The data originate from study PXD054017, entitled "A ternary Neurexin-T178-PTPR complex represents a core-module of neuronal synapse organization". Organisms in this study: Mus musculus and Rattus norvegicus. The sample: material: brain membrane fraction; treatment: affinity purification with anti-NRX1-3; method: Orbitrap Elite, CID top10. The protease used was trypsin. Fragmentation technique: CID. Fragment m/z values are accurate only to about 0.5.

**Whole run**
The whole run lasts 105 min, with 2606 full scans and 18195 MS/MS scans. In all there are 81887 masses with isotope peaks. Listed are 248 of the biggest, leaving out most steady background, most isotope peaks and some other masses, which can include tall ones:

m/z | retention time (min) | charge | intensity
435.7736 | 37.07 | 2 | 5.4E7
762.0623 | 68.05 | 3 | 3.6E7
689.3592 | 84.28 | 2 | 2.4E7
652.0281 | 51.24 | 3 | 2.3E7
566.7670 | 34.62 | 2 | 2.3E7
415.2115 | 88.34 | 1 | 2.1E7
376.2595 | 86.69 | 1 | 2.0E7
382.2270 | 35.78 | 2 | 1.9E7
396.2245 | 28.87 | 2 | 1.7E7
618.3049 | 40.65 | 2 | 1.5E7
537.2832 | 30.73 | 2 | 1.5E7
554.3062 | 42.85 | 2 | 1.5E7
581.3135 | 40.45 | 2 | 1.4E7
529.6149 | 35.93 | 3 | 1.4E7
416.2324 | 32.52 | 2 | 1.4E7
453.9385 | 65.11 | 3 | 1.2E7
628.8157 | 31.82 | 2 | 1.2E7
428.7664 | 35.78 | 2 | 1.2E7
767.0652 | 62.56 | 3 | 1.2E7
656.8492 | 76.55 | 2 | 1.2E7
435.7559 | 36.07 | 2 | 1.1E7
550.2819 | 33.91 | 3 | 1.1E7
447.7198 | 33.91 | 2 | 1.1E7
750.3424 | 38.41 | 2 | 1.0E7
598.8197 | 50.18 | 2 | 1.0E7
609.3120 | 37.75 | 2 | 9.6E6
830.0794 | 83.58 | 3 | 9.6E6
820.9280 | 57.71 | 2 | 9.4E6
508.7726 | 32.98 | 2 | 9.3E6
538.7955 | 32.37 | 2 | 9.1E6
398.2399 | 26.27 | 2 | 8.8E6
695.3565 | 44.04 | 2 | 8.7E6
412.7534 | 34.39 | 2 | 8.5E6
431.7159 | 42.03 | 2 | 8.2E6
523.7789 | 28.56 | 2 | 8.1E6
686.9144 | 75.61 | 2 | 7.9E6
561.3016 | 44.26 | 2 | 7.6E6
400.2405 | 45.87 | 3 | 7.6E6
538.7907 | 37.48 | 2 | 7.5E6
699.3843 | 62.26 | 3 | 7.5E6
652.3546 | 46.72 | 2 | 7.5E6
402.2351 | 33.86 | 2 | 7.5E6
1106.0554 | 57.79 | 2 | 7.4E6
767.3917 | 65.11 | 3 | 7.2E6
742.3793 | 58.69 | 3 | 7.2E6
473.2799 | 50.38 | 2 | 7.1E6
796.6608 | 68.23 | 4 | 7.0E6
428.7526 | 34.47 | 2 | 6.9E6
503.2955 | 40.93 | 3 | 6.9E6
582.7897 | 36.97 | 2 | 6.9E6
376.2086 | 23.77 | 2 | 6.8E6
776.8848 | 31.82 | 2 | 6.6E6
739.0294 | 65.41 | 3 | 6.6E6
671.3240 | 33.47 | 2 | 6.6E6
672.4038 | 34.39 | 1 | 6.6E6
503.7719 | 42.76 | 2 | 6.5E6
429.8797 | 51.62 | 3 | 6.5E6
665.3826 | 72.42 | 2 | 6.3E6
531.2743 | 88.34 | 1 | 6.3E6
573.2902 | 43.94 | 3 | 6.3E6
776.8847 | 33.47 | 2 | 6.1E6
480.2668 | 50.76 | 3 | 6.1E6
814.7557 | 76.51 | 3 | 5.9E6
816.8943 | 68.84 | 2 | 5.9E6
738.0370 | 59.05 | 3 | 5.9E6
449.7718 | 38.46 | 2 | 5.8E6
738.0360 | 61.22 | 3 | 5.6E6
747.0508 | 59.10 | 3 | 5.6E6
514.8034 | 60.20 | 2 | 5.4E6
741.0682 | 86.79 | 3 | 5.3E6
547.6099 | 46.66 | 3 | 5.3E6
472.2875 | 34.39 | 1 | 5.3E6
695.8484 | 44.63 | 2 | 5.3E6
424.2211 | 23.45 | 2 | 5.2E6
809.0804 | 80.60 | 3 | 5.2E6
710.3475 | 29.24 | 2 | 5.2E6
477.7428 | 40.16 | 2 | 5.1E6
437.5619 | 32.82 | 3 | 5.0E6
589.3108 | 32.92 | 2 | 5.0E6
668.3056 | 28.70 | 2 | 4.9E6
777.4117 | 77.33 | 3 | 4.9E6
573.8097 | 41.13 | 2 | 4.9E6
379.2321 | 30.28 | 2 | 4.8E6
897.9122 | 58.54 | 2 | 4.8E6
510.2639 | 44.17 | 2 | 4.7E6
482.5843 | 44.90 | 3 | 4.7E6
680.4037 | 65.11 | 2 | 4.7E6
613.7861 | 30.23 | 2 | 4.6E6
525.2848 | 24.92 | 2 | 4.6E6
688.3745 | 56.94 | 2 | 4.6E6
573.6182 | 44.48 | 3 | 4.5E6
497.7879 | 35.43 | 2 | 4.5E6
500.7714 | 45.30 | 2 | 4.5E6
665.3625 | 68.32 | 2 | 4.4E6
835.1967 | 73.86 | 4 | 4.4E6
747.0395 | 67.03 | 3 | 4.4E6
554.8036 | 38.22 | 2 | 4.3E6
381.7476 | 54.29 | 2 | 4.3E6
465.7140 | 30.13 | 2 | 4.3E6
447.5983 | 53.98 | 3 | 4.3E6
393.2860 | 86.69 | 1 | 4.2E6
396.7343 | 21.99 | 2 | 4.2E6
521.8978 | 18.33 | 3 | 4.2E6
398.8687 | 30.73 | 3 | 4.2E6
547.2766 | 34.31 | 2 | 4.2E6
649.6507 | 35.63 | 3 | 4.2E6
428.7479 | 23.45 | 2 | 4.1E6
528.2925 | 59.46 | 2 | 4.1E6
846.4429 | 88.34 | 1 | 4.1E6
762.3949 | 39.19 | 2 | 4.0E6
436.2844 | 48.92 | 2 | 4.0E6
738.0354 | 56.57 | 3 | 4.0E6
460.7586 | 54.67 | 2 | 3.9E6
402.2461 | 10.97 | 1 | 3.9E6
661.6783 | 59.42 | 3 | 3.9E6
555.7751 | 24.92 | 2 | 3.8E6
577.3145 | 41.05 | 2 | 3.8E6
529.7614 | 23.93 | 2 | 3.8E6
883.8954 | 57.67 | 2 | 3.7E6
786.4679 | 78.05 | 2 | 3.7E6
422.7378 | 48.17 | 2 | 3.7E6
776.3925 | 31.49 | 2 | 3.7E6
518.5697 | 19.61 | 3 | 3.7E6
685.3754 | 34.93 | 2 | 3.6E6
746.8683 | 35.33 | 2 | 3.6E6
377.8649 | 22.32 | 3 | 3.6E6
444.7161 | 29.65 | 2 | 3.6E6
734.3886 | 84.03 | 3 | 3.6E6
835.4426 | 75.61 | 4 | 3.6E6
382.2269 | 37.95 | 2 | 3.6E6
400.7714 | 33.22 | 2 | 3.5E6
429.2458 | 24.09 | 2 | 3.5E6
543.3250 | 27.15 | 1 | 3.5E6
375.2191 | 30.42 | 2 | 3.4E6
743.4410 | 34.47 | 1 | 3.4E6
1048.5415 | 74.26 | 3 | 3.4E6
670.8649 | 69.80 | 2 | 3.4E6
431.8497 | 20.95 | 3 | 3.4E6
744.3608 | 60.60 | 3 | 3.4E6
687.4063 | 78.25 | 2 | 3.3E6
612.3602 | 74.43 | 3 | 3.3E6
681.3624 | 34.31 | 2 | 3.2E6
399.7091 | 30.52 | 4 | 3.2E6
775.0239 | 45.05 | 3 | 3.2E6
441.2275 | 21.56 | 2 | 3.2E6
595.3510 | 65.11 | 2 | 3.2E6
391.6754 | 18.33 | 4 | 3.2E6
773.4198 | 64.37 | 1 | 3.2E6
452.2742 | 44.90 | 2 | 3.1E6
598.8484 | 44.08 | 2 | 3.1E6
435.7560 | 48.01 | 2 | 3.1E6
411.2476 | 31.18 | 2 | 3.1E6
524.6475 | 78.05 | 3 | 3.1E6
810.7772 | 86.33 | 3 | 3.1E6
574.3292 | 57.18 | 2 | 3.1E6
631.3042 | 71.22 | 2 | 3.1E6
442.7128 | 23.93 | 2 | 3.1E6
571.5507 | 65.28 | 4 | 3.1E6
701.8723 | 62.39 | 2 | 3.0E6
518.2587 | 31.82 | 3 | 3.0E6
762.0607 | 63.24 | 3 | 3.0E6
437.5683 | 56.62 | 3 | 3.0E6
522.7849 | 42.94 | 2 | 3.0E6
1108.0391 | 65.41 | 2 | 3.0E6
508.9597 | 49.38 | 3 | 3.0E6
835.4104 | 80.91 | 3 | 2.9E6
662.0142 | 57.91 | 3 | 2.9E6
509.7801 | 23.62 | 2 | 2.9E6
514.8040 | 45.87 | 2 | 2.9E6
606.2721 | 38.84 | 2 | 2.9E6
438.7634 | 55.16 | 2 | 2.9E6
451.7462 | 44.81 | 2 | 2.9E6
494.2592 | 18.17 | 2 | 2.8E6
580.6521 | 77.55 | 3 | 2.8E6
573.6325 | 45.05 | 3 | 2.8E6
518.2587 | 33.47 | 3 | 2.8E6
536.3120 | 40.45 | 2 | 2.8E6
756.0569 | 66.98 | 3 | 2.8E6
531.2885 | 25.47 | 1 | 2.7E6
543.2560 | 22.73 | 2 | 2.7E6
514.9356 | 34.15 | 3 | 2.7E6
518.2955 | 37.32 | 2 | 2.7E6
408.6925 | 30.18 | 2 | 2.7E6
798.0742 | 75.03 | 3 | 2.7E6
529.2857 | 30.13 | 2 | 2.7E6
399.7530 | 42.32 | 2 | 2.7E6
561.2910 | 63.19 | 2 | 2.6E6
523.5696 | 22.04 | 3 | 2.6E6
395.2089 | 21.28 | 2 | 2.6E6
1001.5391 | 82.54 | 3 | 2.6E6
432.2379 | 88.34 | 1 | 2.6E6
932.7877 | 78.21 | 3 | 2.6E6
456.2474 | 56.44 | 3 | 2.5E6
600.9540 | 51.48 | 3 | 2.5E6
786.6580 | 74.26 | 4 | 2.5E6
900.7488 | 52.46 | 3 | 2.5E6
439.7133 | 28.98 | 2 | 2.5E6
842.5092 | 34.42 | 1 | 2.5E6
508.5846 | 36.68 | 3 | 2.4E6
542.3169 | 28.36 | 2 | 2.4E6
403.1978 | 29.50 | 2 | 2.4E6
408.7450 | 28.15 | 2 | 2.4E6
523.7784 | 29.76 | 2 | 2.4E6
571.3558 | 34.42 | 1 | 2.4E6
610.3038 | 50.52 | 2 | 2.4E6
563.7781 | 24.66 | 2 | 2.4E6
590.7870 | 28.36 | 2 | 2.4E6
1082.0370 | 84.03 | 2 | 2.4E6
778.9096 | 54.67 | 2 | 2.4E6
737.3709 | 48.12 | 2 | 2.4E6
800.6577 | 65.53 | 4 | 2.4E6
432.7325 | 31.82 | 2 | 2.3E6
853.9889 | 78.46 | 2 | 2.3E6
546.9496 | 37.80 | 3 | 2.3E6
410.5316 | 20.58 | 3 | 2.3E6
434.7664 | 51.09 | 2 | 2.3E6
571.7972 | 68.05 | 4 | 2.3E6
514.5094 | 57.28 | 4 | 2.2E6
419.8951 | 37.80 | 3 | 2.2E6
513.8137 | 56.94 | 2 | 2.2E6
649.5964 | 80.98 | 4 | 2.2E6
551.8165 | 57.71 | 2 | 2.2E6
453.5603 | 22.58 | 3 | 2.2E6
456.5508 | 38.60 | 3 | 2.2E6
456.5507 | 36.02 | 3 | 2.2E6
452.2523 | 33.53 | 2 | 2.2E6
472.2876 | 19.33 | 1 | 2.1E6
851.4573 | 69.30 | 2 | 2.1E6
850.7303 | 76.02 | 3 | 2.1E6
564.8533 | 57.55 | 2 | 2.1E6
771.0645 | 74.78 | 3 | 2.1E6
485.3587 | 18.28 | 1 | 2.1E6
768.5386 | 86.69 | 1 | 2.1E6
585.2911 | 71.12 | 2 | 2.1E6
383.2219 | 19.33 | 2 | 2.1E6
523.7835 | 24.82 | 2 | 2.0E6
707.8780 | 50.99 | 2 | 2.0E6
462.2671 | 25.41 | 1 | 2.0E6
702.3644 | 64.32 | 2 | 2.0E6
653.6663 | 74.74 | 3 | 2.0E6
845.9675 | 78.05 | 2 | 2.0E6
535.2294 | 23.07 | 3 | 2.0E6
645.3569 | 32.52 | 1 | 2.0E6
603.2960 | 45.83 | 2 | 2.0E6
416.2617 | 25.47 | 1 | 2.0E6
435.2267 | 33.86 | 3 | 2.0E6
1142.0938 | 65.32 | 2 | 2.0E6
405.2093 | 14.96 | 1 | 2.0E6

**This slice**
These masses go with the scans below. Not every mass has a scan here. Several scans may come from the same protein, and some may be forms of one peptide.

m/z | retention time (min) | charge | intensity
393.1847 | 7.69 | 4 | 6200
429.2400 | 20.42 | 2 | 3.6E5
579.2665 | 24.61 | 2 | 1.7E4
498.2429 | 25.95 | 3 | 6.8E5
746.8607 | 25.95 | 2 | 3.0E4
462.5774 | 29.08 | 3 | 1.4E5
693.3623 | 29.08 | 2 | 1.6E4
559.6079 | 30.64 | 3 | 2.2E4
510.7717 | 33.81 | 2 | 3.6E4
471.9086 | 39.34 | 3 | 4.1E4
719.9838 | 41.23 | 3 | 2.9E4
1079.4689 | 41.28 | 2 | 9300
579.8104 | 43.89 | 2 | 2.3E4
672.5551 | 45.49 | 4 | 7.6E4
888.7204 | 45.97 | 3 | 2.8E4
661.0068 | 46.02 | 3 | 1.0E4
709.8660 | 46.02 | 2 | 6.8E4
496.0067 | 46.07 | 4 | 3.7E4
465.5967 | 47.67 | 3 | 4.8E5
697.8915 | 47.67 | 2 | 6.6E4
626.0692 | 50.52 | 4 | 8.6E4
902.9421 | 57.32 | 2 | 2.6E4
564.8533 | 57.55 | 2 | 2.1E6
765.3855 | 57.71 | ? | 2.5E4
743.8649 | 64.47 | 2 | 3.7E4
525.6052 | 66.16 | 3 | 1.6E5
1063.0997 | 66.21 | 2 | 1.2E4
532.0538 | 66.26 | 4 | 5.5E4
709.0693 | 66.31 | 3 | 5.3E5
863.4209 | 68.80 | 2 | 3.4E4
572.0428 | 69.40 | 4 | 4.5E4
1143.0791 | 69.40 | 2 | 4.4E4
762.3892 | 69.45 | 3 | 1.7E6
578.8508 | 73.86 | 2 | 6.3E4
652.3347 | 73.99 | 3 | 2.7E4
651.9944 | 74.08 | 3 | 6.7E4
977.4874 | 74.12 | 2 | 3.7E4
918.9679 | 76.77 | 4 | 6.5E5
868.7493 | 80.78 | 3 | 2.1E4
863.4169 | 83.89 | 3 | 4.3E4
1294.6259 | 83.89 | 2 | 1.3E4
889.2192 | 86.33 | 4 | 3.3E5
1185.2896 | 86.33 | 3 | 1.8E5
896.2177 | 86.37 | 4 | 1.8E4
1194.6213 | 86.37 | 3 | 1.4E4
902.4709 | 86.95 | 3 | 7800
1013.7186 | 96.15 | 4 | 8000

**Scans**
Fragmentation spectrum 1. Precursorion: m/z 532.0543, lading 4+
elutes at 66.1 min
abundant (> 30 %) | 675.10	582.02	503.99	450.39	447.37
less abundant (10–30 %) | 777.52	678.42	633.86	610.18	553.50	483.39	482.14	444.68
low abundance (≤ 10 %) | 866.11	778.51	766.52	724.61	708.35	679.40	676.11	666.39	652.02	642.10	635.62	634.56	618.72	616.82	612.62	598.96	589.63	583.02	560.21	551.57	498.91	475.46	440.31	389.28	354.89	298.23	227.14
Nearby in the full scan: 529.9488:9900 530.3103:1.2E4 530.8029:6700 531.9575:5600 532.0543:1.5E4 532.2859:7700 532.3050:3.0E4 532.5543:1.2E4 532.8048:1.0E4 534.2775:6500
Proposed sequence: LLAPPGEVWGVLGQPPNRPK
Estimated confidence: high
From: Neurexophilin-3 (Nxph3, Q91VX5)
Assigned peaks:
y(11)++	582.02
y(12)++	675.10
y(8)++	447.37
y(12)+++	450.39
y(9)++	503.99
y(17)+++	610.18
y(18)+++	633.86
b(8)	777.52
y(10)++	553.50
b(7)	678.42
y(13)+++	483.39
y(16)++	866.11
y(6)++	354.89
b(8) M+1	778.51
y(13)++	724.61
b(12)++	616.82
b(7) M+1	679.40
b(3)	298.23
b(11)++	560.21
y(6)	708.35

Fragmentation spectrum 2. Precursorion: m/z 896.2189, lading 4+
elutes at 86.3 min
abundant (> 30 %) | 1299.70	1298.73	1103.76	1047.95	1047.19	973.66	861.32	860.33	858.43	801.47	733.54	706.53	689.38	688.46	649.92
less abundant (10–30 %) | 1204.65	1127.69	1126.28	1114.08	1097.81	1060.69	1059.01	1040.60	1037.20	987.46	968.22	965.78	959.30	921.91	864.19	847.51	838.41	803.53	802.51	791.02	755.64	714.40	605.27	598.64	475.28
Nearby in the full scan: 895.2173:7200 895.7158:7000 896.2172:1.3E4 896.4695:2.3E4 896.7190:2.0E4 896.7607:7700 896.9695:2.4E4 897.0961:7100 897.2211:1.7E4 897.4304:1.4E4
Proposed sequence: no confident match

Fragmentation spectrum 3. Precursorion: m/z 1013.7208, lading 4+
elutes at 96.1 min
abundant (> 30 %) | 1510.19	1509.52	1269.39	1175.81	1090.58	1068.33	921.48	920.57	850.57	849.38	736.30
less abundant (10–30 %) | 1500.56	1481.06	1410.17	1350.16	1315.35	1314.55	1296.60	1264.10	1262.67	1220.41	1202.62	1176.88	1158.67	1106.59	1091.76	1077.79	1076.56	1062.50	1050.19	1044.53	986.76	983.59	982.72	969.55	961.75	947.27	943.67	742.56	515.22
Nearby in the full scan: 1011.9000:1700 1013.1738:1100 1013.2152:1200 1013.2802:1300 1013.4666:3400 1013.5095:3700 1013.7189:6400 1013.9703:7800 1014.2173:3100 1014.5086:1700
Proposed sequence: none found

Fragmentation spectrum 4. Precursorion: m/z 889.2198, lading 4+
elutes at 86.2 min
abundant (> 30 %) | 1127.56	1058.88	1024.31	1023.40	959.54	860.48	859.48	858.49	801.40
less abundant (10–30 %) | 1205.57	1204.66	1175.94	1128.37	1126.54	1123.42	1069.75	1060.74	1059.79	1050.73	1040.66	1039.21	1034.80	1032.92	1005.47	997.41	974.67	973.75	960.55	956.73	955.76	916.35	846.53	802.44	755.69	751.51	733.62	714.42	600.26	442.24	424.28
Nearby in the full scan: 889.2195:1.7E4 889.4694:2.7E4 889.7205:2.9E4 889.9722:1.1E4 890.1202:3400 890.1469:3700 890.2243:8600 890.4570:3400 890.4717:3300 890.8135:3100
Proposed sequence: IQSIPLVIGQFLEAVDQNTAIVGSTTGSNYYVR
Estimated confidence: fairly high
From: 26S proteasome regulatory subunit 6B (Psmc4, P54775)
Assigned peaks:
y(7)	858.49
y(7) M+1	859.48
y(8)	959.54
y(20)++	1058.88
y(6)	801.40
y(19)++	1023.40
y(5)	714.42
y(18)++	973.75
y(17)++	916.35
y(8) M+1	960.55
b(7)-H2O	733.62
y(11)	1204.66
b(7)	751.51
b(20)-H2O++ or y(9)	1060.74
y(4)	600.26
b(14)++	755.69
b(20)++	1069.75
b(4)-H2O	424.28
y(11) M+1	1205.57
b(8)-H2O	846.53
y(6) M+1	802.44
b(22)++	1175.94
y(21)++	1123.42
b(4)	442.24

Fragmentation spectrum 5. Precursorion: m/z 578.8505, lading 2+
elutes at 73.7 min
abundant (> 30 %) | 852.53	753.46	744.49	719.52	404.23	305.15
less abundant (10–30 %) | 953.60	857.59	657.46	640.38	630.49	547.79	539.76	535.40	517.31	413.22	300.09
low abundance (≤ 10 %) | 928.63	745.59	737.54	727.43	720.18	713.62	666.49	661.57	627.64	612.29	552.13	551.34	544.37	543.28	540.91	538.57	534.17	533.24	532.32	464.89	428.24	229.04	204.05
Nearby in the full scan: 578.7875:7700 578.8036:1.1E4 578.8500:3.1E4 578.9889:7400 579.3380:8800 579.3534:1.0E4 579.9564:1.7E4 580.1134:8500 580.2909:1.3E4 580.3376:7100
Proposed sequence: (+27.99)-TVALNLLVTGK
Estimated confidence: fairly high
From: Neurexophilin-3 (Nxph3, Q91VX5)
Assigned peaks:
y(4)	404.23
y(7)	744.49
b(7)	753.46
b(8)	852.53
y(3)	305.15
b(6)	640.38
y(5)	517.31
b(3)	300.09
y(8)	857.59
y(6)	630.49
b(4)	413.22
b(9)	953.60
y(7) M+1	745.59
b(2)	229.04
y(9)++	464.89
y(7)-NH3	727.43
y(9)	928.63
y(2)	204.05

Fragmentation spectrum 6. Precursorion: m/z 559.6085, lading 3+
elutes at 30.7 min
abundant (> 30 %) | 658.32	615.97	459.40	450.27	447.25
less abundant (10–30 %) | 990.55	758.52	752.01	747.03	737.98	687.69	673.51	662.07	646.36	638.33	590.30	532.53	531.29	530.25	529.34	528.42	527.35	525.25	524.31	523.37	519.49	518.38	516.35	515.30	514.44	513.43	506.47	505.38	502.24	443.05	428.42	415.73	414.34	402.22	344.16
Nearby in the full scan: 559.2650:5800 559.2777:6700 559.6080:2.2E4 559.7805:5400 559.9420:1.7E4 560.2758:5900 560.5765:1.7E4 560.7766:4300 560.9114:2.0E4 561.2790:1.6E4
Proposed sequence: (+27.99)-RFDAQTGADREVQR
Estimated confidence: medium
From: 26S proteasome regulatory subunit 6B (Psmc4, P54775), if the peptide is right
Assigned peaks:
y(11)++	615.97
b(3)	447.25
b(13)++	752.01
y(4)	531.29
y(12)++	673.51
b(4)	518.38
b(11)++	638.33
y(5) or b(12)++	687.69
y(9)++	516.35
b(5)	646.36
y(4)-H2O	513.43
y(13)++	747.03
b(9)	990.55
y(3)	402.22

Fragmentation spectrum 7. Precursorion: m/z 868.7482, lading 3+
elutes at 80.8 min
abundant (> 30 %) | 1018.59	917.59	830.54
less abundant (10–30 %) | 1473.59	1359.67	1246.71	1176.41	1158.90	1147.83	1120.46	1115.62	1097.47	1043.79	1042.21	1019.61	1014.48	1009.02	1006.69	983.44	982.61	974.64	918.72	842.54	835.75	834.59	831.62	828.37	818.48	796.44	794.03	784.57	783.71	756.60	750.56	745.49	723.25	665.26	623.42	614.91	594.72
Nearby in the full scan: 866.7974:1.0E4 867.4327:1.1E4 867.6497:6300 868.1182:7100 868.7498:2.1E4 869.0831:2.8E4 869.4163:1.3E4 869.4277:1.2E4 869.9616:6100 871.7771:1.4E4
Proposed sequence: IC(+57.02)FDEYWTMIGGITSPM(+15.99)ANLIR
Estimated confidence: high
From: Protein S100-A16 (S100a16, Q9D708)
Assigned peaks:
y(7)	830.54
y(9)	1018.59
y(8)	917.59
b(13)++	794.03
y(7) M+1	831.62
y(9) M+1	1019.61
b(10)	1359.67
b(12)	1473.59
y(14)++	745.49
b(7)	1014.48
y(8) M+1	918.72
b(5)	665.26
b(8)-H2O	1097.47
b(8)	1115.62
b(6)	828.37
y(12)++	623.42

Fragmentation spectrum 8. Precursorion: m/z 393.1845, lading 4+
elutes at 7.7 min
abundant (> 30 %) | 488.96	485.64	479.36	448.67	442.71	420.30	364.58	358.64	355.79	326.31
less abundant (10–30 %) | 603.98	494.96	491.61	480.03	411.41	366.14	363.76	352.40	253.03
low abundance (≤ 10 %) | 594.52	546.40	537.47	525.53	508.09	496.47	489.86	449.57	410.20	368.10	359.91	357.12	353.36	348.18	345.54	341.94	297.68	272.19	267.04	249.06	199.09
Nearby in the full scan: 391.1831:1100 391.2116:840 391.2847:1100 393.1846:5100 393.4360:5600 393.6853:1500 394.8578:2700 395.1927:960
Proposed sequence: PEHDDHEGQPRPR
Estimated confidence: high
From: Neurexophilin-3 (Nxph3, Q91VX5)
Assigned peaks:
y(7)++	420.30
y(8)++	488.96
b(4)	479.36
y(6)++	355.79
y(10)++	603.98
y(8)-H2O++	480.03
b(6)++	366.14
y(3)-NH3 or y(7)-H2O++	411.41
b(5)	594.52
b(5)++	297.68
y(9)++	546.40
y(4)	525.53

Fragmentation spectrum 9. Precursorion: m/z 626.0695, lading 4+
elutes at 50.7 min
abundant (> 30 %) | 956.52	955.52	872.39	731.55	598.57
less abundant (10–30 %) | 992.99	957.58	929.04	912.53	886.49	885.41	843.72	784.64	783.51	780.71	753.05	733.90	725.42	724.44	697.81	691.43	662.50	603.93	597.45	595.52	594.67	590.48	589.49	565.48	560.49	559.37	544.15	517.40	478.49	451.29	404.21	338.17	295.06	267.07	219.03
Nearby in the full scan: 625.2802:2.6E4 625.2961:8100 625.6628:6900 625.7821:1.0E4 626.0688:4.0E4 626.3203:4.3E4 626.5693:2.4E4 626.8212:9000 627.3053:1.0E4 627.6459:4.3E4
Proposed sequence: no confident match

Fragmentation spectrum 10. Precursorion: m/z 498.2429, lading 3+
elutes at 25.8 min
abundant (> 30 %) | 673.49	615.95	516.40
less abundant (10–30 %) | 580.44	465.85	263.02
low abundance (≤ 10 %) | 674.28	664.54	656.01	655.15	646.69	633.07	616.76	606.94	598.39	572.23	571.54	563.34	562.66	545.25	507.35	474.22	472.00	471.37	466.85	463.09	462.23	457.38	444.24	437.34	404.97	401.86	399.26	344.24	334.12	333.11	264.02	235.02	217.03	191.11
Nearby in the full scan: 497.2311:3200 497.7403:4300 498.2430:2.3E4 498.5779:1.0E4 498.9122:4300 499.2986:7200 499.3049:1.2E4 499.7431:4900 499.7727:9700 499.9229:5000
Proposed sequence: FDAQTGADREVQR
Estimated confidence: high
From: 26S proteasome regulatory subunit 6B (Psmc4, P54775)
Assigned peaks:
y(11)++	615.95
y(9)++	516.40
y(12)++	673.49
y(10)++	580.44
y(8)++	465.85
b(2)	263.02
y(11)-H2O++	606.94
a(2)	235.02
b(3)	334.12
y(5)++	344.24
b(4)-H2O	444.24
y(6)++	401.86

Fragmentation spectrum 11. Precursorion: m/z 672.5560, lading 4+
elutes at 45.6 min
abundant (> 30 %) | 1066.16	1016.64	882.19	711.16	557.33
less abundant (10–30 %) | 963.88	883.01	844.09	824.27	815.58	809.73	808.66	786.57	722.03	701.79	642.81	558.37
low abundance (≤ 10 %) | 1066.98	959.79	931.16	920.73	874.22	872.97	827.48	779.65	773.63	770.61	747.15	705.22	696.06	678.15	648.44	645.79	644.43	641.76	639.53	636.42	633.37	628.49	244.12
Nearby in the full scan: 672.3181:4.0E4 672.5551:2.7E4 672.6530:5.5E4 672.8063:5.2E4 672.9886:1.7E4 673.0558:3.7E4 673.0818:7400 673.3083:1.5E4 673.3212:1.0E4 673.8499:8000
Proposed sequence: no reliable match

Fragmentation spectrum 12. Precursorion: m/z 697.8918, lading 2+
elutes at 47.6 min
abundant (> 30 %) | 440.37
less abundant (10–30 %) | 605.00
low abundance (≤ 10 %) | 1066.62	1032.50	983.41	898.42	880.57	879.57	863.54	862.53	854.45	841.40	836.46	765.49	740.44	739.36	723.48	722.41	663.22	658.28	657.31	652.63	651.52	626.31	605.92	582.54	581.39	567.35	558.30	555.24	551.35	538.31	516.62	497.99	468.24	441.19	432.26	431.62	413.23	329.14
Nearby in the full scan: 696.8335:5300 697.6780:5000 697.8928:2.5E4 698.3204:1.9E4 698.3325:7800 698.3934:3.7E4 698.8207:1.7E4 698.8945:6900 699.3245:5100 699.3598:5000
Proposed sequence: ADTLDPALLRPGR
Estimated confidence: fairly high
From: 26S proteasome regulatory subunit 6B (Psmc4, P54775)
Assigned peaks:
y(8)++	440.37
y(11)++	605.00
y(3)	329.14
y(8)	879.57
y(8)-NH3	862.53
y(9)++	497.99
y(8) M+1	880.57
y(8)-NH3 M+1	863.54

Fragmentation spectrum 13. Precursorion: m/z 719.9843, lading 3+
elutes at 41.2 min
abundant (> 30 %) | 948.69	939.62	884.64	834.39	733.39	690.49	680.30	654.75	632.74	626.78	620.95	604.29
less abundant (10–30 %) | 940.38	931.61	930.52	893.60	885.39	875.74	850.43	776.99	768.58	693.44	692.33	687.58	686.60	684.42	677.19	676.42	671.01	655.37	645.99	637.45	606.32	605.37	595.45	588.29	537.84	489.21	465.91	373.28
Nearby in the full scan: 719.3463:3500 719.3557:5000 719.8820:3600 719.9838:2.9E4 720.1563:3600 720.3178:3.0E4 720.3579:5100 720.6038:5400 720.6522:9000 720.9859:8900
Proposed sequence: IMQSQDFTDGSNTEDSNLR
Estimated confidence: fairly high
From: Early estrogen-induced gene 1 protein (Eeig1, Q78T81)
Assigned peaks:
y(5)	604.29
y(6)	733.39
y(7)	834.39
y(12)++	654.75
y(11)-H2O++	595.45
y(4)	489.21
y(14)-H2O++	776.99
b(7)	850.43
b(5)	588.29
b(3)	373.28
y(12)-H2O++	645.99
y(5) M+1	605.37
y(16)++	893.60

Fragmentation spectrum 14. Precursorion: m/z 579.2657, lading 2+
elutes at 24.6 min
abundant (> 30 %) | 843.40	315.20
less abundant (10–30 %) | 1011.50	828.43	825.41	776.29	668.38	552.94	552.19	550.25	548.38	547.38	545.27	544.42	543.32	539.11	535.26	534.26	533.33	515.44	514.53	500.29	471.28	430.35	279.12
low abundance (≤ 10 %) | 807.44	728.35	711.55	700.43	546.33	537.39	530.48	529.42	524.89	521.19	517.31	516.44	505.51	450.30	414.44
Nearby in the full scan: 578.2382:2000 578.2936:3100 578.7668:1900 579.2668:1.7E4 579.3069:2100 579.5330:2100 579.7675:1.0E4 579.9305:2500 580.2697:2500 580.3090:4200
Proposed sequence: (+27.99)-TSLC(+57.02)THDPAK
Estimated confidence: medium
Competing matches: T(+27.99)SLC(+57.02)THDPAK (very low)
These differ only in where the modification sits.
From: Neurexophilin-3 (Nxph3, Q91VX5)
Assigned peaks, assuming the first:
b(7)	843.40
y(3)	315.20
y(6)	668.38
y(7)	828.43
b(7)-H2O	825.41
y(4)	430.35
b(9)	1011.50
b(6)	728.35
a(6)	700.43

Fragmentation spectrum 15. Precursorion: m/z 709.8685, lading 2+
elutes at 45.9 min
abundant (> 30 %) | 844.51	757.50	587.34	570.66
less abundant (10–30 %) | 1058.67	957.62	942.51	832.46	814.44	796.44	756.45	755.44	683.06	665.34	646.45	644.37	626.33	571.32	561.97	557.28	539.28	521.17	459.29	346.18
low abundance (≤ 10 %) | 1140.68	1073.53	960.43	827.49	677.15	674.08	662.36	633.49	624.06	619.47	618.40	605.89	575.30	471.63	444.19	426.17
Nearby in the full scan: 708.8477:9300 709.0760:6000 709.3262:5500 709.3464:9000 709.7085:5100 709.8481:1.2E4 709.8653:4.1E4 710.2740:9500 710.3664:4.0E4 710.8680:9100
Proposed sequence: DGSTTLSGIQLGNR
Estimated confidence: high
From: Early estrogen-induced gene 1 protein (Eeig1, Q78T81)
Assigned peaks:
y(8)	844.51
y(7)	757.50
y(5)	587.34
y(4)	459.29
y(9)	957.62
b(9)-H2O	814.44
y(3)	346.18
b(9)	832.46
b(7)-H2O	644.37
y(10)	1058.67
b(6)-H2O	557.28
b(10)-H2O	942.51
b(11)	1073.53
b(10)	960.43
b(7)	662.36
b(5)-H2O	444.19
y(12)++	624.06
y(8)-NH3	827.49
b(6)	575.30

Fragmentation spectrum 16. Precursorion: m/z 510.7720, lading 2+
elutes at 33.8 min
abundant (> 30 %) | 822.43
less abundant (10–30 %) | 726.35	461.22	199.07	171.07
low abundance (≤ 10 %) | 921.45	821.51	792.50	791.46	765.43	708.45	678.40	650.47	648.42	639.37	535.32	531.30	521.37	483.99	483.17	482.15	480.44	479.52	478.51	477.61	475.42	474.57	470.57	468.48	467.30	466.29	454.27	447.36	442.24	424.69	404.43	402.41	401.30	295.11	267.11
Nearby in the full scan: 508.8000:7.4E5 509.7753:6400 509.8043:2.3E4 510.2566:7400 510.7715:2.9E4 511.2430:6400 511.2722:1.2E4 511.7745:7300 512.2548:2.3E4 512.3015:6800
Proposed sequence: VVGS(+27.99)EFVQK
Estimated confidence: fairly high
From: 26S proteasome regulatory subunit 6B (Psmc4, P54775)
Assigned peaks:
y(7)	822.43
a(2)	171.07
b(2)	199.07
y(8)++	461.22
y(8)	921.45
y(5)	650.47
b(5)-H2O	482.15
y(6)	765.43
y(4)	521.37

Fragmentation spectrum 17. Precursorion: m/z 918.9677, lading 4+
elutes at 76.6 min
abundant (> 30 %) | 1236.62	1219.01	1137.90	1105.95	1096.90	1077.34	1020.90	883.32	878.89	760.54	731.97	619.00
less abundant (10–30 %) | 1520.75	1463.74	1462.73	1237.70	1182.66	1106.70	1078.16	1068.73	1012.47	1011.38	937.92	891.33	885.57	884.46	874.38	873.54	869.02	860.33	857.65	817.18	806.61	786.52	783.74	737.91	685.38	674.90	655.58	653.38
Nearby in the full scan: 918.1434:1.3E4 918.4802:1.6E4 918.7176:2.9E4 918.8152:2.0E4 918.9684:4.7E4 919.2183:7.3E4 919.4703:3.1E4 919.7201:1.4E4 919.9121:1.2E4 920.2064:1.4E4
Proposed sequence: IQDEIPALSVSR(+0.98)PQTGLSFLGPEPEDLEDLYSR
Estimated confidence: very low
Competing matches: IQDEIPALSVSRPQTGLSFLGPEPEDLEDLYSR via the M+1 peak (very low); IQDEIPALSVSRPQ(+0.98)TGLSFLGPEPEDLEDLYSR (very low)
From: 26S proteasome regulatory subunit 6B (Psmc4, P54775), if the peptide is right
Assigned peaks, assuming the first:
b(21)++	1105.95
y(13)++	760.54
y(12)++	731.97
b(20)++	1077.34
y(10)	1236.62
y(10)++	619.00
b(23)++	1219.01
b(19)++	1020.90
y(14)++	817.18
y(10) M+1	1237.70
b(20)-H2O++	1068.73
y(12)	1462.73
y(12) M+1	1463.74
y(5)	653.38

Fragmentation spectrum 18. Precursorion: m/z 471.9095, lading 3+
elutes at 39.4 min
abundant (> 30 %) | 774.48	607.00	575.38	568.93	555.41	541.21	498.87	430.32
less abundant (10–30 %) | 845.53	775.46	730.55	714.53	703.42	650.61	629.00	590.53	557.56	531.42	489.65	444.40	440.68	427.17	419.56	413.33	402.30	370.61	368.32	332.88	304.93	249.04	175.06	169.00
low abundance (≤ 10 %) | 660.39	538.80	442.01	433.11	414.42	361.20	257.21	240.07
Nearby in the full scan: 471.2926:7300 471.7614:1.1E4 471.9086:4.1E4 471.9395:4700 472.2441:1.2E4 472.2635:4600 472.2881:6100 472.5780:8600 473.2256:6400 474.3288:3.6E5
Proposed sequence: (+27.99)-EFLHAQEEVKR
Estimated confidence: fairly high
From: 26S proteasome regulatory subunit 6B (Psmc4, P54775)
Assigned peaks:
y(8)++	498.87
y(9)++	555.41
y(7)++	430.32
y(3)	402.30
y(1)	175.06
y(10)++	629.00
b(2) or b(5)-H2O++	304.93
y(4)	531.42
y(5)	660.39

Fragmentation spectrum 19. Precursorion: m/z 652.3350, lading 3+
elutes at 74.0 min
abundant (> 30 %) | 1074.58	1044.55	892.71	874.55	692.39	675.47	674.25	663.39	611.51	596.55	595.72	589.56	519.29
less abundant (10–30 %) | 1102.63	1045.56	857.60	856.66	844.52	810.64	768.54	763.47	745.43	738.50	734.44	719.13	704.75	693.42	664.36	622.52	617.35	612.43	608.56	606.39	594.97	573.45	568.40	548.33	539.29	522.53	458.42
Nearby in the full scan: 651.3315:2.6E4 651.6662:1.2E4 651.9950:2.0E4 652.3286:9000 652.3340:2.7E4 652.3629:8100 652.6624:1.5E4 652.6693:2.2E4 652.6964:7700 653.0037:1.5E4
Proposed sequence: LGFTDLNLAEFAGSGSTVR
Estimated confidence: fairly high
From: Early estrogen-induced gene 1 protein (Eeig1, Q78T81)
Assigned peaks:
y(7)	663.39
b(10)	1074.58
b(8)	874.55
b(11)++	611.51
y(5)	519.29
y(16)-H2O++	810.64
b(14)++	719.13
y(6)	606.39
y(8)	734.44
b(15)-H2O++	738.50
y(7) M+1	664.36

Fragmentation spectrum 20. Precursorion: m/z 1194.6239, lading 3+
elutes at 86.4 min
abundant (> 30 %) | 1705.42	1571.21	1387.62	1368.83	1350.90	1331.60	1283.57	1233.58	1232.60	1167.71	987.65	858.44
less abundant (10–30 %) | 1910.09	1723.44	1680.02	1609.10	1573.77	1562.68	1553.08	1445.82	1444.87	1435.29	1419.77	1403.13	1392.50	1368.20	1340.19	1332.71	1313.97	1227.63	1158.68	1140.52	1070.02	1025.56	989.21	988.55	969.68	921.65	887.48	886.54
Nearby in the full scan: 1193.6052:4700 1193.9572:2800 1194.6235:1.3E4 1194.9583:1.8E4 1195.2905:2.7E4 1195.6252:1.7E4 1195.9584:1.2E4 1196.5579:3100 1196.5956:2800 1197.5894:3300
Proposed sequence: IQSIPLVIGQFLEAVDQNTAIVGS(+27.99)TTGSNYYVR
Estimated confidence: very low
Competing matches: IQSIPLVIGQFLEAVDQNTAIVGSTT(+27.99)GSNYYVR (very low); IQSIPLVIGQFLEAVDQNTAIVGSTTGS(+27.99)NYYVR (very low); IQSIPLVIGQFLEAVDQNTAIVGST(+27.99)TGSNYYVR (very low)
These differ only in where the modification sits.
From: 26S proteasome regulatory subunit 6B (Psmc4, P54775), if the peptide is right
Assigned peaks, assuming the first:
y(11)	1232.60
y(29)++	1571.21
y(12)	1331.60
y(11) M+1	1233.58
y(18)++	987.65
y(7)	858.44
y(25)-H2O++	1350.90
b(30)++	1573.77
y(12) M+1	1332.71
y(10)-NH3	1158.68
y(13)	1444.87
b(15)	1609.10
y(13) M+1	1445.82
b(20)++	1070.02
b(9)	921.65

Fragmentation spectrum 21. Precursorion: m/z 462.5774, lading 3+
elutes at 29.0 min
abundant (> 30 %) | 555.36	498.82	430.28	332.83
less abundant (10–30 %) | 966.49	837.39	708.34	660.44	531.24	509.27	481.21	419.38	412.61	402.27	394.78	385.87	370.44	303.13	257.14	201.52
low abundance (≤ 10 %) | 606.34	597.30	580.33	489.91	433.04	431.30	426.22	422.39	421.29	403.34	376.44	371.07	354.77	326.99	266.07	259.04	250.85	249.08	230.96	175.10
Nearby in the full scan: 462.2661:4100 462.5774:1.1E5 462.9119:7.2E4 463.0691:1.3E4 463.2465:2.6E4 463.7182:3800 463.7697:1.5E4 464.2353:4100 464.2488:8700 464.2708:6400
Against scan 18, the neutral mass is about 28.00 Da lighter. Recurring here: scan 18's y(1), y(3), y(4), y(5), y(7)++, y(8)++ and y(9)++.
Proposed sequence: EFLHAQEEVKR
Estimated confidence: high
From: 26S proteasome regulatory subunit 6B (Psmc4, P54775)
Assigned peaks:
y(8)++	498.82
y(7)++	430.28
y(9)++	555.36
y(8)+++	332.83
b(4)-H2O	509.27
y(3)	402.27
y(6)-H2O++	385.87
y(4)	531.24
y(2)	303.13
b(6)-H2O	708.34
b(7)-H2O	837.39
y(5)	660.44
b(8)-H2O	966.49
b(7)-H2O++	419.38
y(6)++	394.78
y(8)-H2O++	489.91
y(1)	175.10
y(3) M+1	403.34
b(10)-H2O++	597.30
y(7)-H2O++	421.29
b(5)-H2O	580.33
b(10)++	606.34
a(2)	249.08
b(6)-H2O++	354.77
b(2)-H2O	259.04
y(4)++	266.07

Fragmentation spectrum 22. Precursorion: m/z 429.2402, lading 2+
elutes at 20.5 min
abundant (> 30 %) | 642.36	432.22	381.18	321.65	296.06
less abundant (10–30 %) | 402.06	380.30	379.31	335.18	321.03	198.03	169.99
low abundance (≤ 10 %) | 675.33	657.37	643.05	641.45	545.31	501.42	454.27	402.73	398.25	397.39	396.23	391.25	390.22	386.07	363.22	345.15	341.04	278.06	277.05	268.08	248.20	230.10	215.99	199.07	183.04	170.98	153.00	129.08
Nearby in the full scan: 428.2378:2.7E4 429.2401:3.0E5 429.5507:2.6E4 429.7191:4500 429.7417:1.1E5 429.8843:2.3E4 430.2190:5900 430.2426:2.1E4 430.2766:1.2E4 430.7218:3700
Proposed sequence: QSPLPSTK
Estimated confidence: high
From: Neurexophilin-3 (Nxph3, Q91VX5)
Assigned peaks:
y(4)	432.22
y(6)	642.36
y(6)++	321.65
b(3)-NH3	296.06
b(2)-H2O	198.03
y(3)	335.18
y(2)	248.20
b(2)	215.99
y(5)	545.31
y(2)-H2O	230.10
y(1)-H2O	129.08

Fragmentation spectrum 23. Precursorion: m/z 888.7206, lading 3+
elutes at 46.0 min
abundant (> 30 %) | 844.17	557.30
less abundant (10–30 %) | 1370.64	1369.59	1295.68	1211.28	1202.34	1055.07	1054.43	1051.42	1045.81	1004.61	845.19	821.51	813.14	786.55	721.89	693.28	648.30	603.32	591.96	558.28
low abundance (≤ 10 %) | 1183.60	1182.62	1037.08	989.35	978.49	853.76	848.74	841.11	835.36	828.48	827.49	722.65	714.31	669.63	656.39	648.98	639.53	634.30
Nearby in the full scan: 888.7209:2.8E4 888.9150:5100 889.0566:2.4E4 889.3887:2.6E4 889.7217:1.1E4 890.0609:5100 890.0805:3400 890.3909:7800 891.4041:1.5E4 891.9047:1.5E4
Proposed sequence: YKDSAQKDDMIFEDC(+47.98)GNVPSEPK
Estimated confidence: fairly high
From: Sodium/potassium-transporting ATPase subunit beta-1 (Atp1b1, P14094)
Assigned peaks:
y(5)	557.30
b(14)++	844.17
y(5) M+1	558.28
b(11)++	648.30
y(12)	1369.59
b(12)++	721.89
b(10)++	591.96
b(11)	1295.68
b(13)++	786.55
b(21)++	1211.28
b(18)++	1054.43
y(12) M+1	1370.64
b(7)	821.51
b(6)	693.28
b(9)	1051.42
y(6)	656.39
y(8)	827.49
b(10)	1182.62
y(9)	978.49
b(10) M+1	1183.60

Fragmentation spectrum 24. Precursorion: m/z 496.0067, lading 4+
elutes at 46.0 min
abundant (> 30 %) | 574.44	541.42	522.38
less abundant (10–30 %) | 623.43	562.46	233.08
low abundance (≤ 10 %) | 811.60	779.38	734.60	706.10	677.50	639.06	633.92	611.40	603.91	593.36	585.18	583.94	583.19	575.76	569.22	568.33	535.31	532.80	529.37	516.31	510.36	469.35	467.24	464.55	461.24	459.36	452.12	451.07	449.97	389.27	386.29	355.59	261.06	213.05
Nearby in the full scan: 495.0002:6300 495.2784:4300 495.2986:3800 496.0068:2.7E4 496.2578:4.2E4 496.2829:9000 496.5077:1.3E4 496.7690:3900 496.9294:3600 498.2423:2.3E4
Proposed sequence: LFVGPGGSTTFGSHHLPNR
Estimated confidence: high
From: EEIG family member 2 (Eeig2, Q8BQS4)
Assigned peaks:
y(17)+++ or y(10)-H2O++	574.44
y(15)+++	522.38
y(16)+++	541.42
y(18)+++	623.43
a(2)	233.08
b(2)	261.06
y(12)++	677.50
y(11)++	633.92
y(14)++	734.60
y(16)++	811.60
y(13)++	706.10
y(3)	386.29

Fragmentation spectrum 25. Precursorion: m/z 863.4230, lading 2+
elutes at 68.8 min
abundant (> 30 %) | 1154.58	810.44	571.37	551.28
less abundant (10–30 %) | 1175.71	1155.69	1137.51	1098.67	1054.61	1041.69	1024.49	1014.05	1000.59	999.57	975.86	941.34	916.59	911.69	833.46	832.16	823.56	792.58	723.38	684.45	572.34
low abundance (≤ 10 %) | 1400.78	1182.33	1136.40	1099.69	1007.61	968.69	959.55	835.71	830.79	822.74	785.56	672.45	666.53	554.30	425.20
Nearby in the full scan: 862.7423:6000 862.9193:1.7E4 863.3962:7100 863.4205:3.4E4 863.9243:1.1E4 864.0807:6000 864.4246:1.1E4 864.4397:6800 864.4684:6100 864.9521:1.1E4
Proposed sequence: VLISMQLMSGDPC(+57.02)FK
Estimated confidence: high
From: EEIG family member 2 (Eeig2, Q8BQS4)
Assigned peaks:
y(4)	551.28
y(7)	810.44
y(8)	941.34
b(11)	1175.71
y(6)	723.38
y(9)	1054.61
b(8)	916.59
b(7)	785.56
y(12)	1400.78
b(6)	672.45
y(5)	666.53

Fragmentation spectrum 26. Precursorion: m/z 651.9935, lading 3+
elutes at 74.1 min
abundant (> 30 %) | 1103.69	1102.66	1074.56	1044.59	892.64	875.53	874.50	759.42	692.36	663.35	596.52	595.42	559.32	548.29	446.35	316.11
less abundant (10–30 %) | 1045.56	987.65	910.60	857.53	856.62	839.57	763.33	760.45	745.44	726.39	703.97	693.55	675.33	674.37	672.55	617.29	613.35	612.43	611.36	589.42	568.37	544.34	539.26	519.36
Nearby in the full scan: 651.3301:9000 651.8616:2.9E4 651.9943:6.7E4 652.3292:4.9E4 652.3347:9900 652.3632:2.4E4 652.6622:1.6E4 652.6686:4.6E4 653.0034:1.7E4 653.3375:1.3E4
Proposed sequence: LGFADLNLAEFAGSGNTTR
Estimated confidence: fairly high
From: EEIG family member 2 (Eeig2, Q8BQS4)
Assigned peaks:
y(7)	692.36
b(10)	1044.59
b(11)++	596.52
y(17)++	892.64
y(5)	548.29
y(7)-H2O	674.37
y(7) M+1	693.55
b(10) M+1	1045.56
a(6)	589.42
b(14)++	703.97
b(6) or y(6)-H2O	617.29
y(8)-H2O	745.44
y(9)	910.60
y(8)	763.33

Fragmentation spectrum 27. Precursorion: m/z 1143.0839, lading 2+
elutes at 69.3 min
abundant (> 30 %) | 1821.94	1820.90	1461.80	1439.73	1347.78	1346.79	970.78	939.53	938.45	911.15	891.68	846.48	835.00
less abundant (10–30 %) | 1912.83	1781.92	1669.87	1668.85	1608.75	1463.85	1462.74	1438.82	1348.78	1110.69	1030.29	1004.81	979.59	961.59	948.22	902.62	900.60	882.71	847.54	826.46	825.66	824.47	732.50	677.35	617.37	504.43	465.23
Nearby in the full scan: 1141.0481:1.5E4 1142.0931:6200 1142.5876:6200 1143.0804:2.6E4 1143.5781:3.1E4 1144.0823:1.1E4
Proposed sequence: AKPHENFNSDSLVNDIMLLK
Estimated confidence: fairly high
From: Mast cell protease 8 (Mcpt9, A0A0G2KAZ8, Rattus norvegicus)
Assigned peaks:
y(12)	1347.78
b(8)	938.45
b(15)++	835.00
b(16)++	891.68
b(13)	1439.73
y(7)	846.48
y(13)	1461.80
y(13) M+1	1462.74
b(7)	824.47
b(15)	1668.85
y(7) M+1	847.54
y(5)	617.37
y(12) M+1	1348.78
y(14)	1608.75
b(15) M+1	1669.87
b(6)	677.35
b(17)	1912.83
y(4)	504.43
y(6)	732.50
b(16)	1781.92
b(7) M+1	825.66

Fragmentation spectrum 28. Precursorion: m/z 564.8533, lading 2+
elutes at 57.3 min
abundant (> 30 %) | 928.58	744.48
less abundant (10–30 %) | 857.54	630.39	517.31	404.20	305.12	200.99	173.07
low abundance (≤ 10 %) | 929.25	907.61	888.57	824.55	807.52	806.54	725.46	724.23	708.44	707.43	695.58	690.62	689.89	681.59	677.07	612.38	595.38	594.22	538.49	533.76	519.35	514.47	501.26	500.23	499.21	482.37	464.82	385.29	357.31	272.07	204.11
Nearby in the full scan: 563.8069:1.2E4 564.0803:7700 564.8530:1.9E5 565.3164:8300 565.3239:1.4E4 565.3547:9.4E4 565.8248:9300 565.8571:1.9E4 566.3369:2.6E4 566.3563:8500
Compared with scan 5, this peptide measures about 27.99 Da lighter. The peaks in common include scan 5's y(3), y(4), y(5), y(6), y(7), y(8), y(9) and y(9)++. Shifted by that mass: that scan's b(2) to 200.99, b(3) to 272.07, b(4) to 385.29, b(7) to 725.46, b(8) to 824.55.
Proposed sequence: TVALNLLVTGK
Estimated confidence: high
From: Neurexophilin-3 (Nxph3, Q91VX5)
Assigned peaks:
y(9)	928.58
y(7)	744.48
y(8)	857.54
a(2)	173.07
y(4)	404.20
y(5)	517.31
b(2)	200.99
y(3)	305.12
y(6)	630.39
b(3)	272.07
b(7)-H2O	707.43
b(8)-H2O	806.54
y(9)++	464.82
b(7)	725.46
b(5)-NH3	482.37
b(8)	824.55
b(5)	499.21
y(10)++	514.47
b(4)	385.29
a(4)	357.31
b(9)-H2O	907.61
y(2)	204.11

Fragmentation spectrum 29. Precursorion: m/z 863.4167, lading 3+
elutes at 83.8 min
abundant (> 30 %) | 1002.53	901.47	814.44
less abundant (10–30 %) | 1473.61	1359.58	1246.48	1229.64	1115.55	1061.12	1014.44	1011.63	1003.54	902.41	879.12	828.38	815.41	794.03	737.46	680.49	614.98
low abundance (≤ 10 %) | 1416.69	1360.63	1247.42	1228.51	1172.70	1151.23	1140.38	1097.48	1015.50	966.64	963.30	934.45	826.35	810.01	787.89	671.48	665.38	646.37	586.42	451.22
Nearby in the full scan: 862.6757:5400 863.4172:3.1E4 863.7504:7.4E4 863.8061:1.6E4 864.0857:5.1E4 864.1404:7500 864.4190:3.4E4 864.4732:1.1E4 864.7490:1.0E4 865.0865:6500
Compared with scan 7, this peptide measures about 15.99 Da lighter. Shared peaks include that scan's b(5), b(6), b(7), b(10), b(12) and b(13)++. Moved by the same mass: that scan's y(7) to 814.44, y(8) to 901.47, y(9) to 1002.53.
Proposed sequence: IC(+57.02)FDEYWTMIGGITSPMANLIR
Estimated confidence: high
From: Protein S100-A16 (S100a16, Q9D708)
Assigned peaks:
y(7)	814.44
y(9)	1002.53
y(8)	901.47
y(12)	1229.64
b(6)	828.38
b(12)	1473.61
y(7) M+1	815.41
y(9) M+1	1003.54
b(7)	1014.44
b(13)++	794.03
b(15)-H2O++	879.12
b(12)++ or y(14)++	737.46
y(10)	1115.55
b(9)	1246.48
b(10)++	680.49
y(8) M+1	902.41
b(10)	1359.58
b(5)	665.38
b(20)++	1151.23
y(5)	586.42
b(9) M+1	1247.42
b(10) M+1	1360.63
y(15)++	787.89
b(8)-H2O	1097.48
y(11)	1172.70
y(8)++	451.22
b(7) M+1	1015.50
b(11)	1416.69
b(9)-H2O	1228.51

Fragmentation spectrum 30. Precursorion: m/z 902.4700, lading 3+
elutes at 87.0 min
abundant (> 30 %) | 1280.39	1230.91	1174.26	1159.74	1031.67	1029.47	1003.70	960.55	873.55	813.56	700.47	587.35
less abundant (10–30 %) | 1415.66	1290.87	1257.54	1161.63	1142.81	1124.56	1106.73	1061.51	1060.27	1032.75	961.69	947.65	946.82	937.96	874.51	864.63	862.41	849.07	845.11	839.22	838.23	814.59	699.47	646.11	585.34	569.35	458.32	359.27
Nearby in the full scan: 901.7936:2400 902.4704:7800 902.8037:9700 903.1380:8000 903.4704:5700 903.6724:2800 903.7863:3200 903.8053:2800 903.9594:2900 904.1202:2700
Proposed sequence: LDEAGVTDEVLDSAMQAFLLEVIVK
Estimated confidence: high
From: Protein-tyrosine sulfotransferase 1 (Tpst1, O70281)
Assigned peaks:
b(17)++	873.55
y(8)	960.55
b(23)++	1230.91
y(6)	700.47
b(19)++	1003.70
b(22)++	1174.26
y(7)	813.56
b(24)++	1280.39
y(5)	587.35
b(10)	1029.47
y(9)	1031.67
y(10)	1159.74
b(20)++	1060.27
b(11)-H2O or b(21)++	1124.56
y(8) M+1	961.69
b(6)	585.34
b(17)-H2O++	864.63
b(12)	1257.54
y(4)	458.32
y(7) M+1	814.59
b(14)-H2O++	699.47
b(14)	1415.66
b(18)-H2O++	937.96
y(3)	359.27
b(18)++	946.82
b(16)++	838.23
y(11)	1290.87
y(11)++	646.11
y(5)-H2O	569.35

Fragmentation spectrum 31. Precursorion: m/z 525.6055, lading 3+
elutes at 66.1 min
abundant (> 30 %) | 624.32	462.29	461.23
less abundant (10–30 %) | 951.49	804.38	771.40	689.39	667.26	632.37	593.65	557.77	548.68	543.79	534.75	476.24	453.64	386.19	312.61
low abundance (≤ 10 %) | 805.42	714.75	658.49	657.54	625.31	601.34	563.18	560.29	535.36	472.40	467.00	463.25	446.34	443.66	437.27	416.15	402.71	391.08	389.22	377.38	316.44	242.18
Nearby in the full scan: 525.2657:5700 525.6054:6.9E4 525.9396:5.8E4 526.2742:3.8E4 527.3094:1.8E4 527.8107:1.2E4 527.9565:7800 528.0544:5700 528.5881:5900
Proposed sequence: KIFGWGDFYSNIK
Estimated confidence: high
From: Neurexophilin-3 (Nxph3, Q91VX5)
Assigned peaks:
y(5)	624.32
y(4)	461.23
b(7)	804.38
y(6)++	386.19
b(5)	632.37
b(8)++	476.24
y(6)	771.40
y(11)++	667.26
b(9)++	557.77
b(9)-H2O++	548.68
y(5)++	312.61
y(10)++	593.65
b(6)	689.39
b(8)	951.49
b(12)++ or y(12)-H2O++	714.75
b(3)	389.22
b(7)++	402.71
y(5) M+1	625.31
b(10)++	601.34
b(7) M+1	805.42
y(7)++	443.66
y(8)++	472.40
b(4)	446.34

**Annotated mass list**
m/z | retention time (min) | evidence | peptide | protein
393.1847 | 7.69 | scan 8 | PEHDDHEGQPRPR | Nxph3
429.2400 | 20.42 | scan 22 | QSPLPSTK | Nxph3
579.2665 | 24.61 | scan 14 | (+27.99)-TSLC(+57.02)THDPAK (site uncertain) | Nxph3
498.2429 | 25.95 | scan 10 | FDAQTGADREVQR | Psmc4
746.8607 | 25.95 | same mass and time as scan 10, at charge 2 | FDAQTGADREVQR | Psmc4
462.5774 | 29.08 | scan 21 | EFLHAQEEVKR | Psmc4
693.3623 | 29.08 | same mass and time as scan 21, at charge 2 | EFLHAQEEVKR | Psmc4
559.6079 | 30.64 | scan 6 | (+27.99)-RFDAQTGADREVQR (uncertain) | Psmc4, if the peptide is right
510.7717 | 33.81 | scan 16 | VVGS(+27.99)EFVQK | Psmc4
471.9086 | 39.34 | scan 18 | (+27.99)-EFLHAQEEVKR | Psmc4
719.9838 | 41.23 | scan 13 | IMQSQDFTDGSNTEDSNLR | Eeig1
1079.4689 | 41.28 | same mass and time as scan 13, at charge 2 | IMQSQDFTDGSNTEDSNLR | Eeig1
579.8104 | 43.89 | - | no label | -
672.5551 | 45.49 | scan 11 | no label | -
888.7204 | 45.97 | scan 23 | YKDSAQKDDMIFEDC(+47.98)GNVPSEPK | Atp1b1
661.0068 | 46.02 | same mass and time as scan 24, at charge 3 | LFVGPGGSTTFGSHHLPNR | Eeig2
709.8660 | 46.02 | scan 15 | DGSTTLSGIQLGNR | Eeig1
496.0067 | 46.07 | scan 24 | LFVGPGGSTTFGSHHLPNR | Eeig2
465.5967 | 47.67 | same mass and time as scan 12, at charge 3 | ADTLDPALLRPGR | Psmc4
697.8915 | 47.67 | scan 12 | ADTLDPALLRPGR | Psmc4
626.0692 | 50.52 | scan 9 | no label | -
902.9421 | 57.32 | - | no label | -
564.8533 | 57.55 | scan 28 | TVALNLLVTGK | Nxph3
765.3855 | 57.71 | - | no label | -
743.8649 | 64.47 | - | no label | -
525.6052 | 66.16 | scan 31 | KIFGWGDFYSNIK | Nxph3
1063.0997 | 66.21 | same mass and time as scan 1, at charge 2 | LLAPPGEVWGVLGQPPNRPK | Nxph3
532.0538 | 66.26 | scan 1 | LLAPPGEVWGVLGQPPNRPK | Nxph3
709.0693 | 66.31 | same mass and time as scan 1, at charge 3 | LLAPPGEVWGVLGQPPNRPK | Nxph3
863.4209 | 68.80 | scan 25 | VLISMQLMSGDPC(+57.02)FK | Eeig2
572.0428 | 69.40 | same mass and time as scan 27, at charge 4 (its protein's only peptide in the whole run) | AKPHENFNSDSLVNDIMLLK | Mcpt9 (rests on one peptide)
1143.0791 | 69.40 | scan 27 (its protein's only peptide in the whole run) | AKPHENFNSDSLVNDIMLLK | Mcpt9 (rests on one peptide)
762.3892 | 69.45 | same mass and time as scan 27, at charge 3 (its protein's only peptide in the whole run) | AKPHENFNSDSLVNDIMLLK | Mcpt9 (rests on one peptide)
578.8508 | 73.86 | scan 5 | (+27.99)-TVALNLLVTGK | Nxph3
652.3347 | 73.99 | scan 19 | LGFTDLNLAEFAGSGSTVR | Eeig1
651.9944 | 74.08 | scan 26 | LGFADLNLAEFAGSGNTTR | Eeig2
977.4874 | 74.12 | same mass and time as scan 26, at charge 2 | LGFADLNLAEFAGSGNTTR | Eeig2
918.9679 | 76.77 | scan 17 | IQDEIPALSVSR(+0.98)PQTGLSFLGPEPEDLEDLYSR (only a guess) | Psmc4, if the peptide is right
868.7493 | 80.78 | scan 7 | IC(+57.02)FDEYWTMIGGITSPM(+15.99)ANLIR | S100a16
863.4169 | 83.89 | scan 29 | IC(+57.02)FDEYWTMIGGITSPMANLIR | S100a16
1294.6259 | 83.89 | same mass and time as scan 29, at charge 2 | IC(+57.02)FDEYWTMIGGITSPMANLIR | S100a16
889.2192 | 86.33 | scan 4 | IQSIPLVIGQFLEAVDQNTAIVGSTTGSNYYVR | Psmc4
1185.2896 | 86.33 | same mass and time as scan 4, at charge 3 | IQSIPLVIGQFLEAVDQNTAIVGSTTGSNYYVR | Psmc4
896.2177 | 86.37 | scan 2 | no label | -
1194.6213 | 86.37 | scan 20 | IQSIPLVIGQFLEAVDQNTAIVGS(+27.99)TTGSNYYVR (only a guess) | Psmc4, if the peptide is right
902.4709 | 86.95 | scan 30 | LDEAGVTDEVLDSAMQAFLLEVIVK | Tpst1
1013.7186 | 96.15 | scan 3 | no label | -

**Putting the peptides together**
- Scans 1, 5, 8, 14, 22, 28 and 31: 6 peptides of Neurexophilin-3 (Nxph3, Q91VX5). These scans cover residues 33-45, 68-95, 98-121 and 188-197 of its 252 residues.
- Scans 4, 10, 12, 16, 18 and 21: 5 peptides of 26S proteasome regulatory subunit 6B (Psmc4, P54775). These scans cover residues 71-114, 230-238, 275-287 and 314-326 of its 418 residues. Scans 6, 17 and 20 may belong here too.
- Scans 13, 15 and 19: 3 peptides of Early estrogen-induced gene 1 protein (Eeig1, Q78T81). These scans cover residues 100-118, 341-359 and 365-378 of its 392 residues.
- Scans 24, 25 and 26: 3 peptides of EEIG family member 2 (Eeig2, Q8BQS4). These scans cover residues 66-84, 105-119 and 308-326 of its 339 residues.